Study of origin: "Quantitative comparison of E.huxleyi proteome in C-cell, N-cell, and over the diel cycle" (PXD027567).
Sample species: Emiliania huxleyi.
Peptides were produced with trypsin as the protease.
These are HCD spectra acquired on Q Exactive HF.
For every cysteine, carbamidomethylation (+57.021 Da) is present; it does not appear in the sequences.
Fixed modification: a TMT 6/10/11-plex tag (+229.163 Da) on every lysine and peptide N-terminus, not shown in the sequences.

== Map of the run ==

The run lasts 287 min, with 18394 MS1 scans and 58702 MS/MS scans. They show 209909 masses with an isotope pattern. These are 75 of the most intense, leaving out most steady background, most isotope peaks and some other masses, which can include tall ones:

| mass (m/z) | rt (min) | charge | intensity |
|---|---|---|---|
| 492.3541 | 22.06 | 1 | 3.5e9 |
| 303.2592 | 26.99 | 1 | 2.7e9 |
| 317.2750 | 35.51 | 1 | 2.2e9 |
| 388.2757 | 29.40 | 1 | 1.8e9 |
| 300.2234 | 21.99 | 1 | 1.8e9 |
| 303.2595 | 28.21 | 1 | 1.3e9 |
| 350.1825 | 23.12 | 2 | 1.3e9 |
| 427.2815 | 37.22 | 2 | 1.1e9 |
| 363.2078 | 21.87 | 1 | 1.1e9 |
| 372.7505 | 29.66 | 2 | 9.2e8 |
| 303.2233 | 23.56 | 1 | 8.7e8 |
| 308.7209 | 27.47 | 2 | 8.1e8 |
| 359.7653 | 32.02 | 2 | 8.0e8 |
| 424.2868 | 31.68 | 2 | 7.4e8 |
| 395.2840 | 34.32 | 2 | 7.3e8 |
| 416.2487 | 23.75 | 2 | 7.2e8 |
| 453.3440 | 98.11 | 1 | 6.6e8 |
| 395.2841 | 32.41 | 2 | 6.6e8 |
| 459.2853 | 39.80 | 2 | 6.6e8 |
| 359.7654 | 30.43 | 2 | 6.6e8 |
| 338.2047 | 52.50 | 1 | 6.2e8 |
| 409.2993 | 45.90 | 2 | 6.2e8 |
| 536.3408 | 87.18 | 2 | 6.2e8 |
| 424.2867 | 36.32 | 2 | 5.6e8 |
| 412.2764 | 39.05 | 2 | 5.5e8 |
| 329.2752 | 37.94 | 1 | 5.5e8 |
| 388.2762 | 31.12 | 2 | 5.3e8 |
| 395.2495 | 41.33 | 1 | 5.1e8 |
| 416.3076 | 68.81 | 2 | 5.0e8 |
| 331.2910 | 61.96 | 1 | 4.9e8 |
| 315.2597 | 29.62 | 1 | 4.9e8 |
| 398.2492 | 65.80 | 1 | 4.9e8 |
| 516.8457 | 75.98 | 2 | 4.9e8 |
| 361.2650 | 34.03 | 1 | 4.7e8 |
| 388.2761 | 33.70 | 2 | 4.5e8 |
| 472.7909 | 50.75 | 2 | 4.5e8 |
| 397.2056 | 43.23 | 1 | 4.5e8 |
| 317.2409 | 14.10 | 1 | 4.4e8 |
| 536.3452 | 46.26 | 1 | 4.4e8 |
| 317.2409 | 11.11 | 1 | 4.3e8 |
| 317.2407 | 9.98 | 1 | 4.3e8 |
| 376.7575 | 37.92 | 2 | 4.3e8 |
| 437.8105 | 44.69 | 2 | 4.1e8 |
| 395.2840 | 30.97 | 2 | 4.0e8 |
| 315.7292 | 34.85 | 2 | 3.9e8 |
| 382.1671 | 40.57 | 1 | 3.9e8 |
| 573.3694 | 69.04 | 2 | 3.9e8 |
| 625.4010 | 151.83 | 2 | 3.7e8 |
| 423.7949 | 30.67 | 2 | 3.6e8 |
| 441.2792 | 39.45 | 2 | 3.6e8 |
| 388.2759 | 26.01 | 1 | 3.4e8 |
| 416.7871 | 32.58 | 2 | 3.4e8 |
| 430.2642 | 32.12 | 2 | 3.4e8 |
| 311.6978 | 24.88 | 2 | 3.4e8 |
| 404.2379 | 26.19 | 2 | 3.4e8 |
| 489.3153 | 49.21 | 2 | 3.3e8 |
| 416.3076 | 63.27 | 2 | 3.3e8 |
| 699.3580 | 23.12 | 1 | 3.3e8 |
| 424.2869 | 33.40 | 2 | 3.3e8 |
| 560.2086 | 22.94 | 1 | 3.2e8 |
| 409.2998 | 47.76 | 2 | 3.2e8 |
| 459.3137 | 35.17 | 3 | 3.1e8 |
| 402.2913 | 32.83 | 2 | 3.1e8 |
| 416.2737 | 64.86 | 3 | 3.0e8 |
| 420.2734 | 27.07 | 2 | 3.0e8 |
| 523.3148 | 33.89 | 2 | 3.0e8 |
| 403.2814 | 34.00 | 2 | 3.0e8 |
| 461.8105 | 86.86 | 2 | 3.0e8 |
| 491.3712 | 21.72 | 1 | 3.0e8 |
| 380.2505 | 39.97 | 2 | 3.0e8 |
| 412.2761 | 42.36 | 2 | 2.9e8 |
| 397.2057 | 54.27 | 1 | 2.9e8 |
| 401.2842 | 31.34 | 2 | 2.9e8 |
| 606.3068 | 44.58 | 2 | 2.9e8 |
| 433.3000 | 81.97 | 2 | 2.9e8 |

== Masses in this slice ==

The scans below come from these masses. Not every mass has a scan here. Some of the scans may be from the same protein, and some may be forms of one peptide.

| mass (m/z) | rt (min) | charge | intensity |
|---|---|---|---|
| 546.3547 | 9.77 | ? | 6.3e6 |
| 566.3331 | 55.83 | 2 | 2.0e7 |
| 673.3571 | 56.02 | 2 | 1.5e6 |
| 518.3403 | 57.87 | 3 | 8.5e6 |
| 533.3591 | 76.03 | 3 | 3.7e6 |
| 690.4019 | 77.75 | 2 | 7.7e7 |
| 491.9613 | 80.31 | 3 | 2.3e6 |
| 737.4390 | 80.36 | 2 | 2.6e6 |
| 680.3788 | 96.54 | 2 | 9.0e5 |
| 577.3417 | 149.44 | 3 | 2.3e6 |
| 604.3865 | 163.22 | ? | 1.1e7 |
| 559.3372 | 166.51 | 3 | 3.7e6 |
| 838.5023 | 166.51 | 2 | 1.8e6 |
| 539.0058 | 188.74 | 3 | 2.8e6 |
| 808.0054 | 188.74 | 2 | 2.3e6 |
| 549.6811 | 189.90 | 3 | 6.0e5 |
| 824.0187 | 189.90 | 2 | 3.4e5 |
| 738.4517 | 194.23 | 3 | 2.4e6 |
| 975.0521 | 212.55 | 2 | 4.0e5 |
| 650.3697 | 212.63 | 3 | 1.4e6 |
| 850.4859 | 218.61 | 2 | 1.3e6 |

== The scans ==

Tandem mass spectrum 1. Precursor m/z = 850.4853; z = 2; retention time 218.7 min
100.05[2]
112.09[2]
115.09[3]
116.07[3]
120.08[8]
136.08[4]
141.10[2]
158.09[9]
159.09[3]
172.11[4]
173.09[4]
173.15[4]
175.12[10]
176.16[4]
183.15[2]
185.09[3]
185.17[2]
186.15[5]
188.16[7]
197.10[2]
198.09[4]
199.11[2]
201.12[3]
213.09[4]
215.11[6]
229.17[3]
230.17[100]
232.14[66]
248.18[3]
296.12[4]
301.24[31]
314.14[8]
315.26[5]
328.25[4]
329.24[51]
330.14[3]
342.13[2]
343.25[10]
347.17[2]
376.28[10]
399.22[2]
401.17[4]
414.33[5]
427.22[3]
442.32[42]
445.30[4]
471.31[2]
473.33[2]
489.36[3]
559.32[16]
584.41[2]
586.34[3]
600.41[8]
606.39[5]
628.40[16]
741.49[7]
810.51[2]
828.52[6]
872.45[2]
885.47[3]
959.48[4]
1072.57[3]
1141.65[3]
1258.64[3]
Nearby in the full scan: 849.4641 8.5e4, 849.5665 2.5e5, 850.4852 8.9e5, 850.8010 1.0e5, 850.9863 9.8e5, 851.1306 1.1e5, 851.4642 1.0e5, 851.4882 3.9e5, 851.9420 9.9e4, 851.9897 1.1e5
Annotation:
y1 +R	175.12
y2 +G	232.14
y3 +D	347.17
y5 +IV	559.32
y8 +PTD	872.45
y9 +S	959.48
y10 +L	1072.57
y11 +W	1258.64
b1 +V	329.24
b2 +L	442.32
b3 +W	628.40
b4 +L	741.49
b5 +S	828.52
b8 +PTD	1141.65
y1-NH3	158.09
y2-NH3	215.11
y3-NH3	330.14
b5-H2O	810.51
a1	301.24
a2	414.33
a3	600.41
internal SP	185.09
internal PT	199.11
internal LS	201.12
internal PTD-H2O	296.12
internal PTD	314.14
internal LSPT	399.22
internal SPTD	401.17
internal PTDI	427.22
imm. R-NH3	112.09
imm. W	159.09
whole tag	230.17
Best match: VLWLSPTDIVDGR
Probability: 0.99
Runners-up: none
From: methionine--tRNA ligase (EHUX00137_LOCUS15358, A0A7S3WA91)

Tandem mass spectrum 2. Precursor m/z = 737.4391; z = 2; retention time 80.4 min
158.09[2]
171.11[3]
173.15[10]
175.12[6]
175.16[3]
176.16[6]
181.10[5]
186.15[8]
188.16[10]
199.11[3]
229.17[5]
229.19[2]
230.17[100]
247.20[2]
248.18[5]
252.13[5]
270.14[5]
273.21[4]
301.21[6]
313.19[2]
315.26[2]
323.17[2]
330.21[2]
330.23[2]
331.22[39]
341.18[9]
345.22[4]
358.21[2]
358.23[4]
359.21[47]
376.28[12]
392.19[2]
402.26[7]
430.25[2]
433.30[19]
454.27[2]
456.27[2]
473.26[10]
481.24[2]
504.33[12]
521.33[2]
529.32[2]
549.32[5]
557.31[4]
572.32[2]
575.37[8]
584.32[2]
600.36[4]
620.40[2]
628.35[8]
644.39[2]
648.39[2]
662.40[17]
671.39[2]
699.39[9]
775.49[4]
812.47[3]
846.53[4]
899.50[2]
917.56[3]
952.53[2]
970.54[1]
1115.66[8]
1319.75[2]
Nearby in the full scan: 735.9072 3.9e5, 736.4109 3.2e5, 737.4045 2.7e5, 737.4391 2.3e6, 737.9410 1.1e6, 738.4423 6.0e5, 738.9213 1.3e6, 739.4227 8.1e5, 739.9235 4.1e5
Annotation:
y1 +K	376.28
y2 +G	433.30
y3 +A	504.33
y4 +A	575.37
y5 +S	662.40
y6 +I	775.49
y7 +A	846.53
y8 +A	917.56
y10 +PT	1115.66
b1 +E	359.21
b2 +P	456.27
b3 +T	557.31
b4 +A	628.35
b5 +A	699.39
b6 +I	812.47
b7 +S	899.50
b8 +A	970.54
y5-H2O	644.39
b8-H2O	952.53
a1	331.22
a3	529.32
a4	600.36
a5	671.39
internal PT-CO	171.11
internal PT-H2O	181.10
internal PT	199.11
internal PTA-H2O	252.13
internal PTA	270.14
internal PTAA	341.18
internal PTAAI	454.27
whole tag	230.17
Best match: EPTAAISAAGK
Probability: 0.99
Runners-up: none
From: Glutaredoxin domain-containing protein (EHUX00137_LOCUS46979, A0A7S3TZK3)

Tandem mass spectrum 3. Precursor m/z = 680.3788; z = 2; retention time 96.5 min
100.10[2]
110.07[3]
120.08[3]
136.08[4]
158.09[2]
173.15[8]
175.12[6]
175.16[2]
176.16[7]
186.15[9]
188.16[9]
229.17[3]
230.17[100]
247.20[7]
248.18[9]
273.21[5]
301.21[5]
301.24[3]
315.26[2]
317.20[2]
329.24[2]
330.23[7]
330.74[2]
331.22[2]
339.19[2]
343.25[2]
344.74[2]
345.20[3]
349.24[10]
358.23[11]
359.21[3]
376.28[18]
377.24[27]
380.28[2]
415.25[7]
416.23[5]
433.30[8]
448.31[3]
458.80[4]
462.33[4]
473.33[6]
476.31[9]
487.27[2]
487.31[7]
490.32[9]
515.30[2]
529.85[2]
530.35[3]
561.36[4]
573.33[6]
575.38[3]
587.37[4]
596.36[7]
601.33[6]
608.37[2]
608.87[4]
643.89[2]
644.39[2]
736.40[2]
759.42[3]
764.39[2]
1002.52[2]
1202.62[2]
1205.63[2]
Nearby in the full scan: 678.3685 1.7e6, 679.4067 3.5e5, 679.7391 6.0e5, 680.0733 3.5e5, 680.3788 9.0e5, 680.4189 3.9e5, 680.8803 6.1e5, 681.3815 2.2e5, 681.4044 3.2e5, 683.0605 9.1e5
Annotation:
y1 +K	376.28
y2 +G	433.30
y3 +Y	596.36
y4 +Y	759.42
y6 +GW	1002.52
b1 +Q	358.23
b2 +G	415.25
b3 +W	601.33
b4 +Y	764.39
a1	330.23
a3	573.33
a4	736.40
imm. Y	136.08
whole tag	230.17
Best match: QGWYYGK
Probability: 0.99
Runners-up: none
From: Uncharacterized protein (EMIHUDRAFT_465904, R1CUS9)

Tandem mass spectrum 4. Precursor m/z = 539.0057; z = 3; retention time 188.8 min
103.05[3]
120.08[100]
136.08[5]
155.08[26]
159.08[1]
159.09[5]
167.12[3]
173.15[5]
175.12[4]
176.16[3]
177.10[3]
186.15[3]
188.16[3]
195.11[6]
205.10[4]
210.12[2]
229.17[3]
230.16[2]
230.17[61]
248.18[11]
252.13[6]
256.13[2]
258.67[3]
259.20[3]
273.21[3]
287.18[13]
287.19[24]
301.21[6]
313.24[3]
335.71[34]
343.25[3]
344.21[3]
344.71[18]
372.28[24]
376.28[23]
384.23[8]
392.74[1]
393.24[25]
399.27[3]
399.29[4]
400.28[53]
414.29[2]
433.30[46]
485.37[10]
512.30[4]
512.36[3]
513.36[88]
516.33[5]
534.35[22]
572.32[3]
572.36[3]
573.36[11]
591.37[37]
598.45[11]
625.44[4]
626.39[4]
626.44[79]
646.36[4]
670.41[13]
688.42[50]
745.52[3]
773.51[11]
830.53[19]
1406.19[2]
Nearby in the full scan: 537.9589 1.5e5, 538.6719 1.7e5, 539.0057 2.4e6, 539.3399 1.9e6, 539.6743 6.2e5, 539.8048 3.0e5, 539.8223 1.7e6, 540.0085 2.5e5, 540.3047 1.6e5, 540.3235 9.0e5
Annotation:
y1 +K	376.28
y2 +G	433.30
y3 +T	534.35
y4 +G	591.37
y5 +P	688.42
y5++	344.71
y6++ +P	393.24
b1 +G	287.19
b2 +I	400.28
b3 +L	513.36
b4 +L	626.44
b5 +F	773.51
b6 +G	830.53
y3-H2O	516.33
y3-H2O++	258.67
y4-H2O	573.36
y4-H2O++	287.18
y5-H2O	670.41
y5-H2O++	335.71
y6-H2O++	384.23
a1	259.20
a2	372.28
a3	485.37
a4	598.45
a5	745.52
internal GP	155.08
internal GT	159.08
internal PP-CO	167.12
internal FG-CO	177.10
internal PP	195.11
internal FG	205.10
internal GPP	252.13
internal PGT	256.13
imm. F	120.08
whole tag	230.17
Best match: GILLFGPPGTGK
Probability: 0.98
Runners-up: none
From: AAA+ ATPase domain-containing protein (EMIHUDRAFT_71137, R1DJT5)

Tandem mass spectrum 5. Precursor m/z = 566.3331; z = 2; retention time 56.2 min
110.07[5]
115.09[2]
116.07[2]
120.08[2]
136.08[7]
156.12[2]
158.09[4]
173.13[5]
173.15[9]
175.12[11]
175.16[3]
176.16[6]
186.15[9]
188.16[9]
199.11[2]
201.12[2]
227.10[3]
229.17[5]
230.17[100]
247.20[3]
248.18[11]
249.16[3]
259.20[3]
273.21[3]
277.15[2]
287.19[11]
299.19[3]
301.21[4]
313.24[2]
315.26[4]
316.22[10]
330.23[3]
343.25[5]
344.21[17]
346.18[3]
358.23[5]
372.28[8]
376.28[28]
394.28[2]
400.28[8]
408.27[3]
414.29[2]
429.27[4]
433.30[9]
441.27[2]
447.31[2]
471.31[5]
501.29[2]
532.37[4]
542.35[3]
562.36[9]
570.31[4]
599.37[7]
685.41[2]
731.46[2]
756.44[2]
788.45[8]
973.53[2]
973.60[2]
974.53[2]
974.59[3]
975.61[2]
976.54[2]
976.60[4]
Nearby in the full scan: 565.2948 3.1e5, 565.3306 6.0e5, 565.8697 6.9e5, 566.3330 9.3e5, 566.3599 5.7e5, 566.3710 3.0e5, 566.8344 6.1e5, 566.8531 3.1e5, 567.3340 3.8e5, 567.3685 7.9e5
Annotation: none made
Best match: not identified

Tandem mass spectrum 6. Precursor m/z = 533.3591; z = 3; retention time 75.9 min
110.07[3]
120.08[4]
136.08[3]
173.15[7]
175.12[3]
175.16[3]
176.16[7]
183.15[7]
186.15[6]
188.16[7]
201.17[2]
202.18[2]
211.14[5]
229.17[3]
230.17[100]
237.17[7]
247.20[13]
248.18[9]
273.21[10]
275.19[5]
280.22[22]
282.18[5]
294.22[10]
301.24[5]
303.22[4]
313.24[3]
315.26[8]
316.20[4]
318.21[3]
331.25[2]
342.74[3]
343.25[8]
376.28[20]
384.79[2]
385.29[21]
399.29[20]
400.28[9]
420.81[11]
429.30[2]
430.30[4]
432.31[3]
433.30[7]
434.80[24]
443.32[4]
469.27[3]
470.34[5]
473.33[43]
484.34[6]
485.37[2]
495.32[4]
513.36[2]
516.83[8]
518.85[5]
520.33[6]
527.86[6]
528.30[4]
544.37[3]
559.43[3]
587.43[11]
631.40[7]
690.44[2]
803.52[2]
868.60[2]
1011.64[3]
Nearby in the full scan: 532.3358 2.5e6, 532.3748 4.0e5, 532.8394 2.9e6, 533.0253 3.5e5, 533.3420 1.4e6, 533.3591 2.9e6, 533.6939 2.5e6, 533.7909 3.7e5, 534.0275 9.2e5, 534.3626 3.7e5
Annotation:
y1 +K	376.28
y2 +P	473.33
y2++	237.17
y3 +A	544.37
y4 +S	631.40
y4++	316.20
y8	1011.64
b1 +K	587.43
b1++	294.22
b2++ +P	342.74
b3++ +I	399.29
b4 +A	868.60
b4++	434.80
b5++ +V	484.34
b6++ +S	527.86
b6-H2O++	518.85
a1	559.43
internal PIA	282.18
whole tag	230.17
Best match: KPIAVSAPK
Probability: 0.99
Runners-up: none
From: Uncharacterized protein (EHUX00137_LOCUS24801, A0A7S3WJB2)

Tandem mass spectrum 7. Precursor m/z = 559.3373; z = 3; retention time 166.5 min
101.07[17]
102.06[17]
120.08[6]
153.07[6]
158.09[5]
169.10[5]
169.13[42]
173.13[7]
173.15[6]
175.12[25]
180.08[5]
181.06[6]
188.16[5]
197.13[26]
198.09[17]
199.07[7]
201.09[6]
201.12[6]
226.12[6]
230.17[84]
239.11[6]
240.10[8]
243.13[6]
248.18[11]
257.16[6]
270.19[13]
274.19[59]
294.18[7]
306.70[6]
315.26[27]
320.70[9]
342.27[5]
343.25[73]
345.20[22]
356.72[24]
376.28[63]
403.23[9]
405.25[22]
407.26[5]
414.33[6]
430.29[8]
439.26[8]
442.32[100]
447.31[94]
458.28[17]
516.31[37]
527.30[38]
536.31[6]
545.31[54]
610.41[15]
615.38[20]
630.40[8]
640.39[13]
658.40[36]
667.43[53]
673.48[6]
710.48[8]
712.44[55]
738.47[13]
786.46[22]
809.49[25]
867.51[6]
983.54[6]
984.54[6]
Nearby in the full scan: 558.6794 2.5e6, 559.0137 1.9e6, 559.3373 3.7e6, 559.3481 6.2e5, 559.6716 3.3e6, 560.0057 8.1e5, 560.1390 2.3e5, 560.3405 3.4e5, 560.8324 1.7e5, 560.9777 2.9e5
Annotation:
y1 +R	175.12
y2 +V	274.19
y3 +E	403.23
y4 +I	516.31
y5 +V	615.38
y6 +P	712.44
y6++	356.72
y7 +P	809.49
y7++	405.25
b1 +I	343.25
b2 +V	442.32
b4 +PA	610.41
b5 +G	667.43
b6 +A	738.47
b7 +E	867.51
y1-NH3	158.09
y2-NH3	257.16
a1	315.26
a2	414.33
a6	710.48
internal PA	169.10
internal VP-CO	169.13
internal VP	197.13
internal AE	201.09
internal PAG	226.12
internal IE	243.13
internal PPV	294.18
internal PPVI	407.26
internal PVIE	439.26
internal PPVIE	536.31
imm. E	102.06
whole tag	230.17
Best match: IVPAGAEPPVIEVR
Probability: 0.99
Runners-up: none
From: Glutaredoxin domain-containing protein (EHUX00137_LOCUS46979, A0A7S3TZK3)
Further peaks fit a co-eluting peptide: DLSLQQSLIAK (3+, m/z 558.68): y1 376.28, y2 447.31, b2 458.28, b3 545.31, b4 658.40, y4 673.48, b5 786.46

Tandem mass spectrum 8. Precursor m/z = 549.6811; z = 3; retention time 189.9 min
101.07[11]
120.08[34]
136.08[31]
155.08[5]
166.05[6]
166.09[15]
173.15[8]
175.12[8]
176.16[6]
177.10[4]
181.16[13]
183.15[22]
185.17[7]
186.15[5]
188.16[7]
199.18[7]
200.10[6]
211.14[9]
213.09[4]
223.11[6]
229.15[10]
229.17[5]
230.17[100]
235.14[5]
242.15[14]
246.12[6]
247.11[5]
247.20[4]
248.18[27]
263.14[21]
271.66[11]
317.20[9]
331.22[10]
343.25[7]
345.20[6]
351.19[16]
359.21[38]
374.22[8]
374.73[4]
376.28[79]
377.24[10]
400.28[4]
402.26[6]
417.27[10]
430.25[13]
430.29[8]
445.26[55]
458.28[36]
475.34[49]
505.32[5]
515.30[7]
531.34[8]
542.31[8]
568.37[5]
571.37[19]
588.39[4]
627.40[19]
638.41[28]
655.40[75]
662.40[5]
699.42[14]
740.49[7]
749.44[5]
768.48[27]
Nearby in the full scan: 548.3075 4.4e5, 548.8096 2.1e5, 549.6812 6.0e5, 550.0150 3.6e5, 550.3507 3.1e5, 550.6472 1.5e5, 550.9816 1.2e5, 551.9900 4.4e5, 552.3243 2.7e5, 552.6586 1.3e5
Annotation:
y1 +K	376.28
y2 +V	475.34
y3 +Y	638.41
b1 +S	317.20
b2 +G	374.22
b3 +A	445.26
b4 +P	542.31
b5 +L	655.40
b6 +L	768.48
y4-NH3	749.44
a3	417.27
a5	627.40
a6	740.49
imm. Q	101.07
imm. Y	136.08
whole tag	230.17
Best match: SGAPLLLQYVK
Probability: 0.99
Runners-up: none
From: PITH domain-containing protein (EHUX00137_LOCUS47324, A0A7S3U0I9)

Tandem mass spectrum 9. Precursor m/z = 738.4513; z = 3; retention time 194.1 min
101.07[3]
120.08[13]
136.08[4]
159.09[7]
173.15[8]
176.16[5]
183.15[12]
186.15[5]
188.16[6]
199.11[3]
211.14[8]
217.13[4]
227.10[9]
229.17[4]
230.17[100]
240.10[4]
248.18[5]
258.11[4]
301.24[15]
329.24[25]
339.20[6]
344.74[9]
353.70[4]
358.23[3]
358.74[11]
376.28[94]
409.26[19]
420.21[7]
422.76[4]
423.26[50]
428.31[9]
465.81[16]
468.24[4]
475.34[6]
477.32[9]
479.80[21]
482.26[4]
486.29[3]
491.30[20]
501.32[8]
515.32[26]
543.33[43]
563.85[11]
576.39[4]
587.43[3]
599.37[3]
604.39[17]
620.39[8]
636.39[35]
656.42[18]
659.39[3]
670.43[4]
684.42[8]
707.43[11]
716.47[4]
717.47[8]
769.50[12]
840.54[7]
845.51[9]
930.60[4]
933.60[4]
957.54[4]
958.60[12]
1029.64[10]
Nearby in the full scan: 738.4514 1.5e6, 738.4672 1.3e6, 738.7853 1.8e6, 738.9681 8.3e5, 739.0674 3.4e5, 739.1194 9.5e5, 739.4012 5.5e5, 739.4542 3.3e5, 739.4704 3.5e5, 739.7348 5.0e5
Annotation:
y1 +K	376.28
y2 +D	491.30
y3 +I	604.39
y4 +L	717.47
b1 +K	587.43
b2 +E	716.47
b2++	358.74
b3 +E	845.51
b3++	423.26
b4 +L	958.60
b4++	479.80
b5 +A	1029.64
b5++	515.32
b6++ +P	563.85
b7++ +L	620.39
b8++ +Q	684.42
y6-NH3	957.54
a4	930.60
internal PLQ	339.20
internal PLQE	468.24
imm. Q	101.07
whole tag	230.17
Best match: KEELAPLQELIDK
Probability: 0.99
Runners-up: none
From: Uncharacterized protein (EHUX00137_LOCUS24801, A0A7S3WJB2)
Further peaks fit a co-eluting peptide: VVDLLAPYK (2+, m/z 738.47): b2 428.31, b3 543.33, y3 636.39, b4 656.42, y4 707.43, b5 769.50, b6 840.54, y6 933.60

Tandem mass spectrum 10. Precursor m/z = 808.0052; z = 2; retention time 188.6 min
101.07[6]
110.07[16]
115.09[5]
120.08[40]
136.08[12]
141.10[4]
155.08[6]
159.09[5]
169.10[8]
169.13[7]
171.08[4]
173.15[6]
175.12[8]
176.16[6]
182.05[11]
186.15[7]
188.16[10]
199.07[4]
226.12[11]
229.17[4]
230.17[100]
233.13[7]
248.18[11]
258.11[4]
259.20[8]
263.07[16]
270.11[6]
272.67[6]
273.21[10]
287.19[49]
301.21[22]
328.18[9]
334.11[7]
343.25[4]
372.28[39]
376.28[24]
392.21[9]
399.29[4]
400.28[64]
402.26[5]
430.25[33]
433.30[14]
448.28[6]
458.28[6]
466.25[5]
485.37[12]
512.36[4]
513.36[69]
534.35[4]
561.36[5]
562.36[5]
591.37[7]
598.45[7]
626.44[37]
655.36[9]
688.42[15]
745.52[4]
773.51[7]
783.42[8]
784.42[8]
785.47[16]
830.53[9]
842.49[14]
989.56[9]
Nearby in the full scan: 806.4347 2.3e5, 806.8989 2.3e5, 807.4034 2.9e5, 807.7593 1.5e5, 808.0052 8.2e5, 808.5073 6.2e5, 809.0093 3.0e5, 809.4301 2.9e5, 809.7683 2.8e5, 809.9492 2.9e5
Same neutral mass as scan 4, in a different charge state and at about the same time. Shared peaks include that scan's b4, b5, b6, y1, y2, y3, y4 and y5.
Annotation:
y1 +K	376.28
y2 +G	433.30
y3 +T	534.35
y4 +G	591.37
y5 +P	688.42
y6 +P	785.47
y7 +G	842.49
y8 +F	989.56
b1 +G	287.19
b2 +I	400.28
b3 +L	513.36
b4 +L	626.44
b5 +F	773.51
b6 +G	830.53
a1	259.20
a2	372.28
a3	485.37
a4	598.45
a5	745.52
internal GP	155.08
imm. F	120.08
whole tag	230.17
Best match: GILLFGPPGTGK
Probability: 0.98
Runners-up: none
From: AAA+ ATPase domain-containing protein (EMIHUDRAFT_71137, R1DJT5)

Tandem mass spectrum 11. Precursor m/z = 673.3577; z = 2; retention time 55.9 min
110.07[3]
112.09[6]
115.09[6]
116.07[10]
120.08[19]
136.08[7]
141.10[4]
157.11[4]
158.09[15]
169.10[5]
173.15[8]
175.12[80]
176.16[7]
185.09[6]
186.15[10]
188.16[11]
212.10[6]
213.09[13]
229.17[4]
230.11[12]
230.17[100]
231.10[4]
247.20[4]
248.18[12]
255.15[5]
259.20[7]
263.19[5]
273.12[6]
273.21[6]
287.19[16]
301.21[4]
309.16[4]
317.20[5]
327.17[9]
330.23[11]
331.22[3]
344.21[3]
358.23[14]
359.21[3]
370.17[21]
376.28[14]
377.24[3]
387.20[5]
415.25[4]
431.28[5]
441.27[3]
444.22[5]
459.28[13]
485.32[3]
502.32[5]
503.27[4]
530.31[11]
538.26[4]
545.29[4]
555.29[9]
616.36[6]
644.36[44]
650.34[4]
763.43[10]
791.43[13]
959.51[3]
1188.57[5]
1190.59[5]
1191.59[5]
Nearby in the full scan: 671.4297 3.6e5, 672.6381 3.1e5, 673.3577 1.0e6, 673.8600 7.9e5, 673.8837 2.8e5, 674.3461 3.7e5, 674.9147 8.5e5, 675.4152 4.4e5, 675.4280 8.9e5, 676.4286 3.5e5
Annotation:
y1 +R	175.12
y3 +PD	387.20
y5 +PA	555.29
y8++ +ANF	444.22
b1 +G	287.19
b2 +A	358.23
b3 +T	459.28
b4 +A	530.31
b5 +N	644.36
b6 +F	791.43
b8 +PA	959.51
y1-H2O	157.11
y1-NH3	158.09
y2-NH3	273.12
y3-NH3	370.17
y5-NH3	538.26
b3-H2O	441.27
a1	259.20
a2	330.23
a3	431.28
a4	502.32
a5	616.36
a6	763.43
internal PA-CO	141.10
internal PA	169.10
internal PD-CO	185.09
internal PD	213.09
imm. R-NH3	112.09
imm. F	120.08
whole tag	230.17
Best match: GATANFPAPDR
Probability: 0.99
Runners-up: none
From: methionine--tRNA ligase (EHUX00137_LOCUS15358, A0A7S3WA91)

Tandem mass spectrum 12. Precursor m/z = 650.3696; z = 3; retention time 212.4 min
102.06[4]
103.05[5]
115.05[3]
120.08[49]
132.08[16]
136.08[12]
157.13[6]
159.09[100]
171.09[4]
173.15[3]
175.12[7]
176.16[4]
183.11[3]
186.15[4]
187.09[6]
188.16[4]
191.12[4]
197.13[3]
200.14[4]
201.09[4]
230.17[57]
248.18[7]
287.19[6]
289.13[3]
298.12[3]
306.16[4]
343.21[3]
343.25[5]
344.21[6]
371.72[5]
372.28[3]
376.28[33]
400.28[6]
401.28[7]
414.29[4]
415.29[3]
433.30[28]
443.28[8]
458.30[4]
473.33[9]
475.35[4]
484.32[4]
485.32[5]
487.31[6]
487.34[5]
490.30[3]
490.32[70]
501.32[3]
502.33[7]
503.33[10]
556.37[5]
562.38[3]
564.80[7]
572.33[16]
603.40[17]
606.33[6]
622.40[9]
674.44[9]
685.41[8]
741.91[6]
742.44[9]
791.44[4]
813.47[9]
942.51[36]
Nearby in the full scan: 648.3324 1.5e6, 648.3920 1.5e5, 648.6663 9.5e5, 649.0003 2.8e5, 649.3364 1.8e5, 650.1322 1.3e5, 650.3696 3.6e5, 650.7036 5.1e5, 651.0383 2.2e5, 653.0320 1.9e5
Annotation:
y1 +K	376.28
y2 +G	433.30
y3 +G	490.32
y4 +L	603.40
y5 +A	674.44
b1 +N	344.21
b2 +V	443.28
b3 +E	572.33
b4 +L	685.41
b5 +G	742.44
b6 +A	813.47
b7 +E	942.51
a2	415.29
internal AE	201.09
imm. E	102.06
imm. F	120.08
imm. W	159.09
whole tag	230.17
Best match: NVELGAEWFALGGK
Probability: 0.99
Runners-up: none
From: Glutaredoxin domain-containing protein (EHUX00137_LOCUS46979, A0A7S3TZK3)

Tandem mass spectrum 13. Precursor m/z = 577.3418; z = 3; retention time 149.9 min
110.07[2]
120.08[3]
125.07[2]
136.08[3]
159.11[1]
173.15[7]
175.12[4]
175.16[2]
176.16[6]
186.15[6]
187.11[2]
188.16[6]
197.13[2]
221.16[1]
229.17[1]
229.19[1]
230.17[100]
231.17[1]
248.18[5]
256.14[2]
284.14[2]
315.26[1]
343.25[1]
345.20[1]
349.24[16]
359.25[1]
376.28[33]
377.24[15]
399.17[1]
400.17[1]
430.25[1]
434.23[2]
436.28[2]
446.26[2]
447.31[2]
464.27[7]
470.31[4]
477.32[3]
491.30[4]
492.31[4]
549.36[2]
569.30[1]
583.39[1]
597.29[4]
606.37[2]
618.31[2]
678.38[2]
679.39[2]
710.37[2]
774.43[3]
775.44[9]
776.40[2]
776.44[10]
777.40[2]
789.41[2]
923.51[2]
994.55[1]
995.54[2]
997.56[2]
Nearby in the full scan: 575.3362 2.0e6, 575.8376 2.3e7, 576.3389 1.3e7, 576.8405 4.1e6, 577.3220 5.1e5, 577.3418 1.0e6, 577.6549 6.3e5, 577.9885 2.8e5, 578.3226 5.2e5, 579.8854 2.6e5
Annotation: none made
Best match: no confident match

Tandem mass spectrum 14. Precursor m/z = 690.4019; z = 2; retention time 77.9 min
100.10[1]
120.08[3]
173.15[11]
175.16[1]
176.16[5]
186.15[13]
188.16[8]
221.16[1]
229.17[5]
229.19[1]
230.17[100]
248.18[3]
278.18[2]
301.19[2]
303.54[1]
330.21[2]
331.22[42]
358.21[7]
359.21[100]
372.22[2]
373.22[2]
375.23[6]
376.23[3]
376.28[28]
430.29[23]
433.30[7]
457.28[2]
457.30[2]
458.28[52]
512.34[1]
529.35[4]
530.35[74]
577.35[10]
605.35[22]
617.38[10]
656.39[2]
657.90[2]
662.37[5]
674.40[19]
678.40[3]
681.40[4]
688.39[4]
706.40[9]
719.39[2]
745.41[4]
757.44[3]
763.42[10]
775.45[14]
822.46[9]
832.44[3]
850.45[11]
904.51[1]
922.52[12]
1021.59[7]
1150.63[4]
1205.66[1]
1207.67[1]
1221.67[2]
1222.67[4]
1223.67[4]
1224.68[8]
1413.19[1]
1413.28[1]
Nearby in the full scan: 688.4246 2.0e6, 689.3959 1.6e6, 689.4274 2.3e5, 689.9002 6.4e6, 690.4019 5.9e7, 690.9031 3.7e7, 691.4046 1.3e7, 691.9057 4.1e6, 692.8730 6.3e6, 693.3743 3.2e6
Annotation: none made
Best match: no reliable match

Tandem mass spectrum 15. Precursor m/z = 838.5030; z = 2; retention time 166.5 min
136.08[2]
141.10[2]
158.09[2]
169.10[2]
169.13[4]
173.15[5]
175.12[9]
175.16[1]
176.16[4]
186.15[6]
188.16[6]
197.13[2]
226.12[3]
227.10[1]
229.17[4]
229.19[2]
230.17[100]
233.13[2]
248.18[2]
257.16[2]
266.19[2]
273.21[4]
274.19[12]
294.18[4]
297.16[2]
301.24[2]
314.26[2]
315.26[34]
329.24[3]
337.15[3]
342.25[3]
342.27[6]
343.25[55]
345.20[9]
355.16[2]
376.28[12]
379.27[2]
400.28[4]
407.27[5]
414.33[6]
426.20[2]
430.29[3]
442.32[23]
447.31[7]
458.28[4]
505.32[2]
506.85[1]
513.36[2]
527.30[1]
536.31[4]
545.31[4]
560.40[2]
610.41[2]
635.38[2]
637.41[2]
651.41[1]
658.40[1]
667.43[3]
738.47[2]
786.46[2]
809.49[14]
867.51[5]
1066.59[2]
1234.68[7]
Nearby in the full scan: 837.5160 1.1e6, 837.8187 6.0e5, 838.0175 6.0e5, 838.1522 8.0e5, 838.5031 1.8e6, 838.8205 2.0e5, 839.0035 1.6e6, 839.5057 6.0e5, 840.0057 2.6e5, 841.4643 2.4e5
Same neutral mass as scan 7, at another charge and at about the same time. Shared peaks include that scan's b2, b4, b5, b6, b7, y1, y2 and y7.
Annotation:
y1 +R	175.12
y2 +V	274.19
y7	809.49
y10 +GAE	1066.59
y12 +PA	1234.68
b1 +I	343.25
b2 +V	442.32
b4 +PA	610.41
b5 +G	667.43
b6 +A	738.47
b7 +E	867.51
y1-NH3	158.09
y2-NH3	257.16
a1	315.26
a2	414.33
internal PA-CO	141.10
internal PA	169.10
internal VP-CO	169.13
internal VP	197.13
internal PAG	226.12
internal EP	227.10
internal PPV	294.18
internal PAGA	297.16
internal GAEP	355.16
internal PPVI	407.27
internal PAGAE	426.20
internal PPVIE	536.31
internal PPVIEV	635.38
whole tag	230.17
Best match: IVPAGAEPPVIEVR
Probability: 0.99
Runners-up: none
From: Glutaredoxin domain-containing protein (EHUX00137_LOCUS46979, A0A7S3TZK3)
Further peaks fit a co-eluting peptide: DLSLQQSLIAK (2+, m/z 837.52): y1 376.28, y2 447.31, b2 458.28, b3 545.31, y3 560.40, b4 658.40, b5 786.46

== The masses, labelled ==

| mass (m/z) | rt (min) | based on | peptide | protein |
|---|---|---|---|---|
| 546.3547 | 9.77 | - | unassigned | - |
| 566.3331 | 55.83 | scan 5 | unassigned | - |
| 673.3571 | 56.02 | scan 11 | GATANFPAPDR | methionine--tRNA ligase (A0A7S3WA91) |
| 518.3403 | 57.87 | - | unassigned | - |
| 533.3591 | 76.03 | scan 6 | KPIAVSAPK | Uncharacterized protein (A0A7S3WJB2) |
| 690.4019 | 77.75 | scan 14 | unassigned | - |
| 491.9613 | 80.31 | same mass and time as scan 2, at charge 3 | EPTAAISAAGK | Glutaredoxin domain-containing protein (A0A7S3TZK3) |
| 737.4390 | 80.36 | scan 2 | EPTAAISAAGK | Glutaredoxin domain-containing protein (A0A7S3TZK3) |
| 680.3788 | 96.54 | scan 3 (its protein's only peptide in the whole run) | QGWYYGK | Uncharacterized protein (R1CUS9) (rests on one peptide) |
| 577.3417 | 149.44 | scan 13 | unassigned | - |
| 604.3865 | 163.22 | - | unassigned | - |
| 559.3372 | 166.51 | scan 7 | IVPAGAEPPVIEVR | Glutaredoxin domain-containing protein (A0A7S3TZK3) |
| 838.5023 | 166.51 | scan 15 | IVPAGAEPPVIEVR | Glutaredoxin domain-containing protein (A0A7S3TZK3) |
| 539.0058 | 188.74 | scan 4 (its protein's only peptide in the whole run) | GILLFGPPGTGK | AAA+ ATPase domain-containing protein (R1DJT5) (rests on one peptide) |
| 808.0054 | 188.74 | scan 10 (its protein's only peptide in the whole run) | GILLFGPPGTGK | AAA+ ATPase domain-containing protein (R1DJT5) (rests on one peptide) |
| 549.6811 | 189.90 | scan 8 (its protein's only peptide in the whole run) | SGAPLLLQYVK | PITH domain-containing protein (A0A7S3U0I9) (rests on one peptide) |
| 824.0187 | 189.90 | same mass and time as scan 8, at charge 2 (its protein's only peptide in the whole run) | SGAPLLLQYVK | PITH domain-containing protein (A0A7S3U0I9) (rests on one peptide) |
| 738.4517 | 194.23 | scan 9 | KEELAPLQELIDK | Uncharacterized protein (A0A7S3WJB2) |
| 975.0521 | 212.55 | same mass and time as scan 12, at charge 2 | NVELGAEWFALGGK | Glutaredoxin domain-containing protein (A0A7S3TZK3) |
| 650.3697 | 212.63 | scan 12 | NVELGAEWFALGGK | Glutaredoxin domain-containing protein (A0A7S3TZK3) |
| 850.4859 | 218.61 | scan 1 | VLWLSPTDIVDGR | methionine--tRNA ligase (A0A7S3WA91) |

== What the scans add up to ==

- Scans 1 and 11: 2 peptides of methionine--tRNA ligase (EHUX00137_LOCUS15358, A0A7S3WA91). These scans cover residues 111-134 of its 534 residues.
- Scans 2, 7, 12 and 15: 3 peptides of Glutaredoxin domain-containing protein (EHUX00137_LOCUS46979, A0A7S3TZK3). These scans cover residues 80-104 and 174-187 of its 245 residues.
- Scans 6 and 9: 2 peptides of Uncharacterized protein (EHUX00137_LOCUS24801, A0A7S3WJB2). These scans cover residues 126-134 and 220-232 of its 250 residues.